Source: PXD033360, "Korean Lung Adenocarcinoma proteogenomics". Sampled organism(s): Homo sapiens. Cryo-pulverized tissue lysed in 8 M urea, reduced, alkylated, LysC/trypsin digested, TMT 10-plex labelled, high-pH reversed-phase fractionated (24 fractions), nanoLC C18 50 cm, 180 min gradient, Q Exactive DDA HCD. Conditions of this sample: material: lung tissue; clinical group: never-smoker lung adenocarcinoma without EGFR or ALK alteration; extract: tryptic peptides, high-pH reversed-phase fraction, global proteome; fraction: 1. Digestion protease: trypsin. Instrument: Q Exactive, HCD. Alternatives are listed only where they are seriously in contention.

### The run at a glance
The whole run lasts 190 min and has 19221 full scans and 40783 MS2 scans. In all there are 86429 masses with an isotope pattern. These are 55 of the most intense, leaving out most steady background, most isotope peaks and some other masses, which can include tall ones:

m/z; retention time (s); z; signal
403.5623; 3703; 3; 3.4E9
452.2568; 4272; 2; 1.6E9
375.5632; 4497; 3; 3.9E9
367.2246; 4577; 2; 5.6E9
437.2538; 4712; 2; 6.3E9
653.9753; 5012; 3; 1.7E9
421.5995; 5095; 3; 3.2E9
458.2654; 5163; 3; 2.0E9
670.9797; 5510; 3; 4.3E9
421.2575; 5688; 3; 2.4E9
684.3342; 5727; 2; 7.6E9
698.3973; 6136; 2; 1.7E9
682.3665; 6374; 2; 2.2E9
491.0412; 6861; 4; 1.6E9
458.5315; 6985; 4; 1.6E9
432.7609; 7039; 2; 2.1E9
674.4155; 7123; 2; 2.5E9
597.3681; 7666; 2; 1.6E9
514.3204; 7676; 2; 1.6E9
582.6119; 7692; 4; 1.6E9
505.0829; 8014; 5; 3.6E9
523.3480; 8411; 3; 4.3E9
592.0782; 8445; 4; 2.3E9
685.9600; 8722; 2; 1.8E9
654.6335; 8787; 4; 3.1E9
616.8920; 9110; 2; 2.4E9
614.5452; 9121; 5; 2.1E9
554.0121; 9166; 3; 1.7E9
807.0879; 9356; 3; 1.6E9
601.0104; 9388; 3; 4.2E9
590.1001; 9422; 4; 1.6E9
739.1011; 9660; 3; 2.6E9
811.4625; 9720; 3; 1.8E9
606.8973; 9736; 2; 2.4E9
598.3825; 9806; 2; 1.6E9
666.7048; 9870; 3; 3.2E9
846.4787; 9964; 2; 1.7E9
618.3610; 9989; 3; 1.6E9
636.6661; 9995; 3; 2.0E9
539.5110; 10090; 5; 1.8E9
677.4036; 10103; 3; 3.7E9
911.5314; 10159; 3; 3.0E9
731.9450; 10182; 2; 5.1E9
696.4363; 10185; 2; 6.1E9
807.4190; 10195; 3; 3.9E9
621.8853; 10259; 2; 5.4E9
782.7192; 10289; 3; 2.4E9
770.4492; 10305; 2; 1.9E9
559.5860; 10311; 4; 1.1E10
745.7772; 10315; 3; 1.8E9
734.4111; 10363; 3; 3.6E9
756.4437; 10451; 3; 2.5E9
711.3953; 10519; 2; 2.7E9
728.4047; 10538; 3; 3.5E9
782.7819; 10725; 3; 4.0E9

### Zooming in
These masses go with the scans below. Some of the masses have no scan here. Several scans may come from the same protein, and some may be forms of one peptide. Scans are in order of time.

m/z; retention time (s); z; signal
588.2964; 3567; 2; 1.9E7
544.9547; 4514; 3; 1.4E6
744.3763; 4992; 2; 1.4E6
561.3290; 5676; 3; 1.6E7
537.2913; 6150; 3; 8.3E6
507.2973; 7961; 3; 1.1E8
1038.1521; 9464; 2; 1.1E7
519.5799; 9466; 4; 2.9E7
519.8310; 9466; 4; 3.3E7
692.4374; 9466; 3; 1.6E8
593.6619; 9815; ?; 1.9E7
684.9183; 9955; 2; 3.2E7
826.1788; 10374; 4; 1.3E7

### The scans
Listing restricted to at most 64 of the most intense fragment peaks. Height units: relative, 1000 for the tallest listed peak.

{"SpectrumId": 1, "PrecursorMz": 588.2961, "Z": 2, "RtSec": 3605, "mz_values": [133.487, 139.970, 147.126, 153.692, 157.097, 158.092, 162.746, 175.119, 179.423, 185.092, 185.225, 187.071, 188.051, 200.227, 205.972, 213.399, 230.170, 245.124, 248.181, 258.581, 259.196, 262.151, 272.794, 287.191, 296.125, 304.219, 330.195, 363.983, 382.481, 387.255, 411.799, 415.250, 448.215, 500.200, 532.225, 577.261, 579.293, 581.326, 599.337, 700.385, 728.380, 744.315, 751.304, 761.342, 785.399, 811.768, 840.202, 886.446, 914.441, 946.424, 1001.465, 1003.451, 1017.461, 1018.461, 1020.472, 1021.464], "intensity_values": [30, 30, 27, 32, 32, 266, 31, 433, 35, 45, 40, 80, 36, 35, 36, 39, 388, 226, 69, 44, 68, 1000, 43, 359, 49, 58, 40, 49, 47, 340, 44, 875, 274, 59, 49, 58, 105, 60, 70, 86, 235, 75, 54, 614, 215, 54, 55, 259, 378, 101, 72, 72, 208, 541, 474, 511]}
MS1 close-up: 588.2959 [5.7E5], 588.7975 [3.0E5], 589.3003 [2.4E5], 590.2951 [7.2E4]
Best hit: (tmt)-GQPSEGESR
Match confidence: 0.99
Source protein: Glutamine amidotransferase-like class 1 domain-containing protein 3, mitochondrial (GATD3, P0DPI2)
Peaks accounted for: internal PS-CO (157.097), y1-NH3 (158.092), y1 (175.119), internal PS (185.092), internal EG (187.071), cleaved tag (230.170), y2-NH3 (245.124), a1 (259.196), y2 (262.151), b1 (287.191), a2 (387.255), b2 (415.250), y4 (448.215), internal PSEGE (500.200), y5 (577.261), precursor-H2O^2 (579.293), b4-H2O (581.326), b4 (599.337), a5 (700.385), b5 (728.380), y7-NH3 (744.315), y7 (761.342), b6 (785.399), a7 (886.446), b7 (914.441), b8 (1001.465)

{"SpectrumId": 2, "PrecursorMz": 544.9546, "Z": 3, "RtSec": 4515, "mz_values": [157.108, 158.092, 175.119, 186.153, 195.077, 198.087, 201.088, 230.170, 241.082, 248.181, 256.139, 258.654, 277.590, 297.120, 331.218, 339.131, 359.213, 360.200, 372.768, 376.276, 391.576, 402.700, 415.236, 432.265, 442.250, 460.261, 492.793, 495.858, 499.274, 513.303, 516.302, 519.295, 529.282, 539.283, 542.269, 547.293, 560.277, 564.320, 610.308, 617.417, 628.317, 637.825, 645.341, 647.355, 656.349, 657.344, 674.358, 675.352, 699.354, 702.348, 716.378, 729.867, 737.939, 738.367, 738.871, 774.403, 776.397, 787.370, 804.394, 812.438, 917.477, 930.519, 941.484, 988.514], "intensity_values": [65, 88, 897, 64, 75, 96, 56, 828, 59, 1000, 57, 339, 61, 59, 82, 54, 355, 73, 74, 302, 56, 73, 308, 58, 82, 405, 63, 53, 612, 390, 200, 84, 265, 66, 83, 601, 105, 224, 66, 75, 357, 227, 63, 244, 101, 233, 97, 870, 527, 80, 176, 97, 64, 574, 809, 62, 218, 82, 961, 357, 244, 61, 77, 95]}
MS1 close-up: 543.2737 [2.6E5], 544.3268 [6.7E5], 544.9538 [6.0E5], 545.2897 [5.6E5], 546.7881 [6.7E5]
Best hit: (tmt)-ETSQELAEGQRR
Match confidence: 0.99
Source protein: PDZ and LIM domain protein 5 (PDLIM5, Q96HC4)
Peaks accounted for: y1-H2O (157.108), y1-NH3 (158.092), y1 (175.119), internal AE (201.088), cleaved tag (230.170), y4^2 (258.654), y2 (331.218), b1 (359.213), y7^2 (415.236), a2 (432.265), b2-H2O (442.250), b2 (460.261), y4-NH3 (499.274), y4 (516.302), a3 (519.295), b3-H2O (529.282), precursor-NH3^3 (539.283), b3 (547.293), y5-NH3 (628.317), y11^2 (637.825), y5 (645.341), a4 (647.355), b4-H2O (657.344), b4 (675.352), y6-NH3 (699.354), y6 (716.378), b11^2 (729.867), a5 (776.397), b5-NH3 (787.370), b5 (804.394), y7-NH3 (812.438), b6 (917.477), y8-NH3 (941.484), b7 (988.514)

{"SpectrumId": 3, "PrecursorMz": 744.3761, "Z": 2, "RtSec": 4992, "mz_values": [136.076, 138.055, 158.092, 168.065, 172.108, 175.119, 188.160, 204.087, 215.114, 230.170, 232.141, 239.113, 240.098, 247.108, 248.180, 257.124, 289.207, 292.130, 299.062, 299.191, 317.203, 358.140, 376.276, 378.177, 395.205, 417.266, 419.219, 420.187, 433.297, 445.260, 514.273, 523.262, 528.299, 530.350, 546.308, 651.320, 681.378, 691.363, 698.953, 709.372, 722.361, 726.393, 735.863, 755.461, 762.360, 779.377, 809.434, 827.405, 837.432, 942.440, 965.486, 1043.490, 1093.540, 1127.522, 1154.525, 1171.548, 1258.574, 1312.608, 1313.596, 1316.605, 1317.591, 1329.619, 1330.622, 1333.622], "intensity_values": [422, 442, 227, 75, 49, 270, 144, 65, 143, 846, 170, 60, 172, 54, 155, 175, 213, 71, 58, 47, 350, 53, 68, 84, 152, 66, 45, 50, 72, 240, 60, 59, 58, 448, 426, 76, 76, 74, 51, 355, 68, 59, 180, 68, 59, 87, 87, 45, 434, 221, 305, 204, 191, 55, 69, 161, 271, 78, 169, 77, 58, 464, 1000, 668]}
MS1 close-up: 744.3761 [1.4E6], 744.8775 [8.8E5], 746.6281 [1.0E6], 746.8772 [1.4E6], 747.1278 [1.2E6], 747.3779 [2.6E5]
Best hit: (tmt)-SQTYQQQYGR
Match confidence: 0.99
Source protein: Annexin A4 (ANXA4, P09525)
Peaks accounted for: imm. Y (136.076), y1-NH3 (158.092), y1 (175.119), y2-NH3 (215.114), cleaved tag (230.170), y2 (232.141), internal QQ (257.124), a1 (289.207), internal YQ (292.130), b1 (317.203), y3-NH3 (378.177), y3 (395.205), a2 (417.266), internal YQQ (420.187), b2 (445.260), y4 (523.262), b3-H2O (528.299), b3 (546.308), y5 (651.320), a4 (681.378), b4-H2O (691.363), b4 (709.372), precursor-NH3^2 (735.863), y6-NH3 (762.360), y6 (779.377), a5 (809.434), b5 (837.432), y7 (942.440), b6 (965.486), y8 (1043.490), b7 (1093.540), y9-NH3 (1154.525), y9 (1171.548)

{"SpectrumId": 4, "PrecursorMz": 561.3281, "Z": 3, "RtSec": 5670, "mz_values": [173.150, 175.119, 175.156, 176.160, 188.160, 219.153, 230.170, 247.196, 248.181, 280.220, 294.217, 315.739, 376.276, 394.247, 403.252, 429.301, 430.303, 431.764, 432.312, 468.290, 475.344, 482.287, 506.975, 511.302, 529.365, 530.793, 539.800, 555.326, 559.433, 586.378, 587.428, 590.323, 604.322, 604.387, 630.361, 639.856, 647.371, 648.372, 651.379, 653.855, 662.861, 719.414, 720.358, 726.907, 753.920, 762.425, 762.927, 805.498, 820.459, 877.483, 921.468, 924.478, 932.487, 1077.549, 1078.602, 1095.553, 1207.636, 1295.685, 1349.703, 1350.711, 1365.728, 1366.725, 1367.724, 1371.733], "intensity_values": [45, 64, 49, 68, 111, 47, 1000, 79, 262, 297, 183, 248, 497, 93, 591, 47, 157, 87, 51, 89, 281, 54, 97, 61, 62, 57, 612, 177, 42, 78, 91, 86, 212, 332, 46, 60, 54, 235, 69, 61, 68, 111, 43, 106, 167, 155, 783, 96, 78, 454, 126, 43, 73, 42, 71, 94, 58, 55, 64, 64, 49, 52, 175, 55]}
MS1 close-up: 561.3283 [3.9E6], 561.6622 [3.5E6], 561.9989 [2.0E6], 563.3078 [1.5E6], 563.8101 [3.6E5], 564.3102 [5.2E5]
Best hit: (tmt)-K(tmt)W(diox)GTDEVK(tmt)
Match confidence: 0.90
Source protein: Annexin A4 (ANXA4, P09525)
Peaks accounted for: cleaved tag (230.170), b1^2 (294.217), y1 (376.276), b2-H2O^2 (394.247), b2^2 (403.252), b3^2 (431.764), y2 (475.344), b4^2 (482.287), b5-H2O^2 (530.793), b5^2 (539.800), precursor-H2O^3 (555.326), a1 (559.433), y3-H2O (586.378), b1 (587.428), b6^2 (604.322), y3 (604.387), b7^2 (653.855), y4 (719.414), b2 (805.498), y5 (820.459), y6 (877.483), y7-H2O (1077.549), b5 (1078.602), y7 (1095.553), b6 (1207.636)

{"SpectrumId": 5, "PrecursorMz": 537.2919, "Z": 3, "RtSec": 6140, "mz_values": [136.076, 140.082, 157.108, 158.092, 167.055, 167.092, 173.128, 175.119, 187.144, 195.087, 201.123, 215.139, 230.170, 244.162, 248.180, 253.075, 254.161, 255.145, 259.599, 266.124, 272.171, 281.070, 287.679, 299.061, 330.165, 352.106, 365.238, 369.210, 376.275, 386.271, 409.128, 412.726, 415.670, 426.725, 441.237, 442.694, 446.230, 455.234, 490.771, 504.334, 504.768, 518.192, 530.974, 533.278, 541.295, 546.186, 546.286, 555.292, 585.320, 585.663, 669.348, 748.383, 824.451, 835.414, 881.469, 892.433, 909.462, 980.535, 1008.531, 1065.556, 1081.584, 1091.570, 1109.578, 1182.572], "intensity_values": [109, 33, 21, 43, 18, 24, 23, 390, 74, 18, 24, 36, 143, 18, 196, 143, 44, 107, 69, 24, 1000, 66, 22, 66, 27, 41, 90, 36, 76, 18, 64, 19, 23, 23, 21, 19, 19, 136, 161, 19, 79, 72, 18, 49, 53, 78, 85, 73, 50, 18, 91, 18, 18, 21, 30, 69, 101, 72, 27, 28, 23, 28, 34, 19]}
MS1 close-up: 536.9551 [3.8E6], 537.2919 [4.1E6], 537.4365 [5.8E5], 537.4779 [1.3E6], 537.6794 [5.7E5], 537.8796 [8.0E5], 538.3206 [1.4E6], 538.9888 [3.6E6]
Best hit: (tmt)-RESYSGVTLDPR with an M+1 precursor
Match confidence: 0.99
Source protein: Complement C5 (C5, P01031)
Peaks accounted for: imm. Y (136.076), y1-H2O (157.108), y1-NH3 (158.092), internal VT-CO (173.128), y1 (175.119), internal TL-CO (187.144), internal VT (201.123), internal TL (215.139), cleaved tag (230.170), y2-H2O (254.161), y2-NH3 (255.145), y2 (272.171), internal TLD (330.165), b1 (386.271), b5^2 (426.725), b6-H2O^2 (446.230), b6^2 (455.234), b7^2 (504.768), b8-H2O^2 (546.286), b8^2 (555.292), b3-NH3 (585.320), b10^2 (669.348), b4-NH3 (748.383), b5-NH3 (835.414), a6 (881.469), b6-NH3 (892.433), b6 (909.462), a7 (980.535), b7 (1008.531), a8 (1081.584), b8-H2O (1091.570), b8 (1109.578)

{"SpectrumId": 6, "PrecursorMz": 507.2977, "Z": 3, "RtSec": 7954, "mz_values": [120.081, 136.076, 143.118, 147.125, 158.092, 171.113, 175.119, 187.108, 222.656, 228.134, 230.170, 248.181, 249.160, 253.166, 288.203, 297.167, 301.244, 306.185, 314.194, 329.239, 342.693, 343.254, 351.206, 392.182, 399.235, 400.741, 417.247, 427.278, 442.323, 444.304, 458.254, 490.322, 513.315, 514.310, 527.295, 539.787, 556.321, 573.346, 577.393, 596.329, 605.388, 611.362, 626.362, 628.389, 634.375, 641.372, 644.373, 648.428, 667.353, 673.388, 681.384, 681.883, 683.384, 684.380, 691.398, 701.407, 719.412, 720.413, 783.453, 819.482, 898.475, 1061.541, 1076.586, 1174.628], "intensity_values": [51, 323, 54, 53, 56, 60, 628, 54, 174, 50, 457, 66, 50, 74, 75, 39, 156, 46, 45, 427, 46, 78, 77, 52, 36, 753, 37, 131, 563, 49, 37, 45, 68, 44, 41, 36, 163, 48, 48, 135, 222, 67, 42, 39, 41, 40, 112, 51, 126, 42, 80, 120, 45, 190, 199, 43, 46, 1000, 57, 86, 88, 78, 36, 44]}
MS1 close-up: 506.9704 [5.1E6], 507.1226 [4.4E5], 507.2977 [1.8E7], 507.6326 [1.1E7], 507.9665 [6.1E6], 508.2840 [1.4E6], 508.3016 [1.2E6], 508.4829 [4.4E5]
Best hit: (tmt)-VLYDVQELRR
Match confidence: 0.99
Source protein: Annexin A4 (ANXA4, P09525)
Peaks accounted for: imm. Y (136.076), y1-NH3 (158.092), y1 (175.119), y3^2 (222.656), internal VQ (228.134), cleaved tag (230.170), a1 (301.244), y2-NH3 (314.194), b1 (329.239), y5-NH3^2 (342.693), y5^2 (351.206), internal LYD (392.182), internal ELR (399.235), y6^2 (400.741), y3-NH3 (427.278), b2 (442.323), y3 (444.304), y7^2 (458.254), internal QELR (527.295), y8^2 (539.787), y4-NH3 (556.321), y4 (573.346), a3 (577.393), y9^2 (596.329), b3 (605.388), b9^2 (673.388), y5-NH3 (684.380), y5 (701.407), b4 (720.413), y6-NH3 (783.453), b5 (819.482), y7-NH3 (898.475), y8-NH3 (1061.541), b7 (1076.586), y9-NH3 (1174.628)

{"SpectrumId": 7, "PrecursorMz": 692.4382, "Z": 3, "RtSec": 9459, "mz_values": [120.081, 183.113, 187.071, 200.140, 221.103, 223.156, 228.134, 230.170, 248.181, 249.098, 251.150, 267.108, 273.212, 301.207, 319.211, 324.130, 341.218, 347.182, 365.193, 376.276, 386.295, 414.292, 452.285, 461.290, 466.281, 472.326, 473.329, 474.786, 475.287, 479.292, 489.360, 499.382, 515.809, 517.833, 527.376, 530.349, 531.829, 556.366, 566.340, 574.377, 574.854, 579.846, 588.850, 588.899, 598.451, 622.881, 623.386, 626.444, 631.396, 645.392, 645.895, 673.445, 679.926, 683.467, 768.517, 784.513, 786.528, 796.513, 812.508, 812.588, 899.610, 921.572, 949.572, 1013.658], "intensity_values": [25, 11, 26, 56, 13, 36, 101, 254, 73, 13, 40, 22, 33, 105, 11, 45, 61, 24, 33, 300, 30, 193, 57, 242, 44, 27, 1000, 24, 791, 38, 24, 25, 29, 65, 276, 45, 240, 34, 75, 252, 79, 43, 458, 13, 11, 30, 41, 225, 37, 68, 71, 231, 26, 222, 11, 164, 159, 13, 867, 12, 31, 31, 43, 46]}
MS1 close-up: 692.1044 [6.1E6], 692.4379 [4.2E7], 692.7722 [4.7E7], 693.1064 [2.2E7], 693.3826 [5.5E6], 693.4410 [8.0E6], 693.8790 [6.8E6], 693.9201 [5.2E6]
Best hit: (tmt)-ALLVGEHLNIIVTPK(tmt)
Match confidence: 0.99
Source protein: Complement C5 (C5, P01031)
Peaks accounted for: internal GE (187.071), internal LN-CO (200.140), internal HL-CO (223.156), internal LN (228.134), cleaved tag (230.170), internal EH-H2O (249.098), internal HL (251.150), internal EH (267.108), a1 (273.212), b1 (301.207), internal GEH (324.130), internal LNI (341.218), internal HLN (365.193), y1 (376.276), a2 (386.295), b2 (414.292), b7-H2O^2 (466.281), y2 (473.329), b7^2 (475.287), a3 (499.382), b3 (527.376), b8^2 (531.829), y3-H2O (556.366), y3 (574.377), b9-H2O^2 (579.846), b9^2 (588.850), a4 (598.451), b4 (626.444), b10^2 (645.392), b10^2+i (645.895), y4 (673.445), b5 (683.467), y5-H2O (768.517), a6 (784.513), y5 (786.528), b6 (812.508), y6 (899.610), a7 (921.572), b7 (949.572), y7 (1013.658)

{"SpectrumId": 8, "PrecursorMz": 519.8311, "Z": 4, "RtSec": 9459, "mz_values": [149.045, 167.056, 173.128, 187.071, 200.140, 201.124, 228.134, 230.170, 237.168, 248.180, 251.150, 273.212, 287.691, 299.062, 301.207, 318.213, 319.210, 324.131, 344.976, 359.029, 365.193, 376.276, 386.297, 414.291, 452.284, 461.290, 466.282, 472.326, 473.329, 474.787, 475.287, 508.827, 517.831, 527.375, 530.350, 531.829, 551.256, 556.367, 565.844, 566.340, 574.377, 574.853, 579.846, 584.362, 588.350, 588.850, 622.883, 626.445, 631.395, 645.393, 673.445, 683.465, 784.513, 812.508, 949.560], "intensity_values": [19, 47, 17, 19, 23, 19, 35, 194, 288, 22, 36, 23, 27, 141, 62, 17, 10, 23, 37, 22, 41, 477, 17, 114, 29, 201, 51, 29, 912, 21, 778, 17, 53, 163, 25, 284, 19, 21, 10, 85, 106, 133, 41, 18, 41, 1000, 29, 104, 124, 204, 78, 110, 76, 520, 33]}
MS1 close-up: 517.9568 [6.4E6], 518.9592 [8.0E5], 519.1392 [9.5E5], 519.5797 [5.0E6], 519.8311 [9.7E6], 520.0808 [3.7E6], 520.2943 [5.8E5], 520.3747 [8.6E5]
Best hit: (tmt)-ALLVGEHLNIIVTPK(tmt) with an M+1 precursor
Match confidence: 0.99
Source protein: Complement C5 (C5, P01031)
Peaks accounted for: internal VT-CO (173.128), internal GE (187.071), internal LN-CO (200.140), internal VT (201.124), internal LN (228.134), cleaved tag (230.170), y2^2 (237.168), internal HL (251.150), a1 (273.212), y3^2 (287.691), b1 (301.207), internal GEH (324.131), internal HLN (365.193), y1 (376.276), a2 (386.297), b2 (414.291), b7-H2O^2 (466.282), y2 (473.329), b7^2 (475.287), b3 (527.375), b8^2 (531.829), y3-H2O (556.367), y3 (574.377), b9-H2O^2 (579.846), b9^2 (588.850), b4 (626.445), b10^2 (645.393), y4 (673.445), b5 (683.465), a6 (784.513), b6 (812.508), b7 (949.560)

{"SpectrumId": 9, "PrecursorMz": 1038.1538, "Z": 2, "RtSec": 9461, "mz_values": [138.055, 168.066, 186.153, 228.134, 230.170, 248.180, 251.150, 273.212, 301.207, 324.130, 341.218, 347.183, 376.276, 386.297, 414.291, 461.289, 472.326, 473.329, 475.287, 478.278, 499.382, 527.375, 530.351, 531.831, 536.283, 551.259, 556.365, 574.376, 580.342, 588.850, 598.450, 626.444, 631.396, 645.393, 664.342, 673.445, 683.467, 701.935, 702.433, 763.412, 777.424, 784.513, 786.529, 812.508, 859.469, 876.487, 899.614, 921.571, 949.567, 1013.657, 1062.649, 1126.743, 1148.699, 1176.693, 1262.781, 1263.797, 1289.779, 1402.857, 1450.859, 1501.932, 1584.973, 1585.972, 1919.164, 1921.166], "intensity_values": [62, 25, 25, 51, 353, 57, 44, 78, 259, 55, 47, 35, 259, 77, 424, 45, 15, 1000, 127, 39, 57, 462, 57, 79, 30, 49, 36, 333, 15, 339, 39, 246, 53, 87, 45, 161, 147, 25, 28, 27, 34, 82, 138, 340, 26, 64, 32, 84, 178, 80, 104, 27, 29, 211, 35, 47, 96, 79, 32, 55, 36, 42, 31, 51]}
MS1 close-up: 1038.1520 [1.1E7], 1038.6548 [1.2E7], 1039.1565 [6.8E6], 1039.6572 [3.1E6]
Same neutral mass as scan 7, at another charge and at about the same time. Recurring here: that scan's b10^2, y1, y2, y3, y4, y5, y6 and y7.
Best hit: (tmt)-ALLVGEHLNIIVTPK(tmt)
Match confidence: 0.99
Source protein: Complement C5 (C5, P01031)
Peaks accounted for: internal LN (228.134), cleaved tag (230.170), internal HL (251.150), a1 (273.212), b1 (301.207), internal GEH (324.130), internal LNI (341.218), y1 (376.276), a2 (386.297), b2 (414.291), y2 (473.329), b7^2 (475.287), internal HLNI (478.278), a3 (499.382), b3 (527.375), b8^2 (531.831), y3-H2O (556.365), y3 (574.376), b9-NH3^2 (580.342), b9^2 (588.850), a4 (598.450), b4 (626.444), b10^2 (645.393), y4 (673.445), b5 (683.467), b11^2 (701.935), b11^2+i (702.433), a6 (784.513), y5 (786.529), b6 (812.508), y6 (899.614), a7 (921.571), b7 (949.567), y7 (1013.657), b8 (1062.649), y8 (1126.743), a9 (1148.699), b9 (1176.693), y9 (1263.797), b10 (1289.779), b11 (1402.857), b12 (1501.932), b13-H2O (1584.973), b13-H2O+i (1585.972)

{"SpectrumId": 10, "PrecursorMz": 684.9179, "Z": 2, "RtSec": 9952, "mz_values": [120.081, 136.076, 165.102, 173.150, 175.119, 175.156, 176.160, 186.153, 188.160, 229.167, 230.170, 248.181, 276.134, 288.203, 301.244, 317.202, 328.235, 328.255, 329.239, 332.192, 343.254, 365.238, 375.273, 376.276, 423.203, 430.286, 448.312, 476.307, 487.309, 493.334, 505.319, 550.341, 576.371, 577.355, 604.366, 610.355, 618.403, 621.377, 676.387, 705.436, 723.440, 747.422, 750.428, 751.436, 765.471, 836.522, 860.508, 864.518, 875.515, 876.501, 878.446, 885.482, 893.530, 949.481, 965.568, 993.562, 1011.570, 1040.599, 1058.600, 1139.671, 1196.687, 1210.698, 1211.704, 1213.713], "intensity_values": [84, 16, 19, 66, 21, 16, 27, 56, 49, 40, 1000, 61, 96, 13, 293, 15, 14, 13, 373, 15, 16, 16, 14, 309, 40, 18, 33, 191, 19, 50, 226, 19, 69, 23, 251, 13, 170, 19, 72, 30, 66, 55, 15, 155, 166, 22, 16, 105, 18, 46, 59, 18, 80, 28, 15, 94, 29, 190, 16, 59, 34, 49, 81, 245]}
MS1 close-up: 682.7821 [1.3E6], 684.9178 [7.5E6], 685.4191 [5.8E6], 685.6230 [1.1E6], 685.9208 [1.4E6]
Best hit: (tmt)-VFQFLEK(tmt)
Match confidence: 0.70
Alternative assignments: (tmt)-VFQFIEK(tmt) (confidence 0.30)
The sequence fits with Ile and with Leu.
Source protein: Complement C5 (C5, P01031) (or a close relative)
Peaks accounted for, taking the likeliest candidate: imm. F (120.081), cleaved tag (230.170), internal FQ (276.134), a1 (301.244), b1 (329.239), y1 (376.276), internal FQF (423.203), a2 (448.312), b2 (476.307), y2-H2O (487.309), y2 (505.319), a3 (576.371), b3 (604.366), y3 (618.403), a4 (723.440), b4 (751.436), y4 (765.471), a5 (836.522), b5 (864.518), y5-H2O (875.515), y5-NH3 (876.501), y5 (893.530), a6 (965.568), b6 (993.562), y6 (1040.599)

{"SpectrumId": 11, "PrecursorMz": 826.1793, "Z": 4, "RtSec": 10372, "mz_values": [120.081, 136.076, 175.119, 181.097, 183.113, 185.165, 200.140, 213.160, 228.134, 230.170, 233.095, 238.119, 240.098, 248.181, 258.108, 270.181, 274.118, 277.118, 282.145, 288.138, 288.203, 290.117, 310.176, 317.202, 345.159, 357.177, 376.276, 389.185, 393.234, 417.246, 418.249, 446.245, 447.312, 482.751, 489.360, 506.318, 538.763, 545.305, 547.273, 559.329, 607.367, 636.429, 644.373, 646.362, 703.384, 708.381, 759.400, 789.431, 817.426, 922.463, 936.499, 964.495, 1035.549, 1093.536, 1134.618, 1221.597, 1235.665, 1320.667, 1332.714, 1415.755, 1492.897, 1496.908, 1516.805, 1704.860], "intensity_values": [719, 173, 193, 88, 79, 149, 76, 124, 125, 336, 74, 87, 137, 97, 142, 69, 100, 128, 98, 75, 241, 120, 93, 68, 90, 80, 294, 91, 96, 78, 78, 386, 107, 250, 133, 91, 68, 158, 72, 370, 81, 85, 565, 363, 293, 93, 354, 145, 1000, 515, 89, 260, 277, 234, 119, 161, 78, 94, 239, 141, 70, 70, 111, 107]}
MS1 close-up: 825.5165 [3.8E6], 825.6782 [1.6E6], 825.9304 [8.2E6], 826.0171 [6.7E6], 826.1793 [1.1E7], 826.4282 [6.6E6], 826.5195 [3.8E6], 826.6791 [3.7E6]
Best hit: (tmt)-SELSGNFEQVIVGMM(ox)TPTVLYDVQELR with an M+1 precursor
Match confidence: 0.50
Alternative assignments: (tmt)-SELSGNFEQVIVGM(ox)MTPTVLYDVQELR with an M+1 precursor (confidence 0.40)
These differ only in where the modification sits.
Source protein: Annexin A4 (ANXA4, P09525)
Peaks accounted for, taking the likeliest candidate: imm. F (120.081), imm. Y (136.076), y1 (175.119), internal VI-CO (185.165), internal QV-CO (200.140), internal VI (213.160), internal QV (228.134), cleaved tag (230.170), internal EQ-H2O (240.098), internal EQ (258.108), internal IVG (270.181), internal FE (277.118), internal VGM (288.138), y2 (288.203), b1 (317.202), internal EQV (357.177), y3 (417.246), a2 (418.249), b2 (446.245), y4 (545.305), b3 (559.329), y5 (644.373), b4 (646.362), b5 (703.384), y12-H2O^2 (708.381), y6 (759.400), a6 (789.431), b6 (817.426), y7 (922.463), a7 (936.499), b7 (964.495), y8 (1035.549), b8 (1093.536), y9 (1134.618), b9 (1221.597), y10 (1235.665), b10 (1320.667), y11 (1332.714), y13-CH4SO (1516.805), y15-CH4SO (1704.860)

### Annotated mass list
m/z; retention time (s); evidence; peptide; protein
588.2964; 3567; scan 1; (tmt)-GQPSEGESR; GATD3
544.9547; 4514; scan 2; (tmt)-ETSQELAEGQRR; PDLIM5
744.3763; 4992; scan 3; (tmt)-SQTYQQQYGR; ANXA4
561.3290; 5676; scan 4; (tmt)-K(tmt)W(diox)GTDEVK(tmt); ANXA4
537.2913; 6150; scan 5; (tmt)-RESYSGVTLDPR with an M+1 precursor; C5
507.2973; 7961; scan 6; (tmt)-VLYDVQELRR; ANXA4
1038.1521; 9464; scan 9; (tmt)-ALLVGEHLNIIVTPK(tmt); C5
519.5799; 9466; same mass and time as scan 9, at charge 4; (tmt)-ALLVGEHLNIIVTPK(tmt); C5
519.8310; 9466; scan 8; (tmt)-ALLVGEHLNIIVTPK(tmt) with an M+1 precursor; C5
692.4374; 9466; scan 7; (tmt)-ALLVGEHLNIIVTPK(tmt); C5
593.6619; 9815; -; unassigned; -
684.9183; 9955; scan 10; (tmt)-VFQFLEK(tmt) (I or L uncertain); C5 (or a close relative)
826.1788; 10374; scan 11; (tmt)-SELSGNFEQVIVGMM(ox)TPTVLYDVQELR with an M+1 precursor (site uncertain); ANXA4

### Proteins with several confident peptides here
- Scans 3, 4, 6 and 11: 4 peptides of Annexin A4 (ANXA4, P09525). These scans cover residues 70-97, 125-134 and 185-192 of its 319 residues.
- Scans 5, 7, 8, 9 and 10: 3 peptides of Complement C5 (C5, P01031). These scans cover residues 475-489, 623-629 and 936-947 of its 1676 residues. 1 of the peptides could also come from a close relative.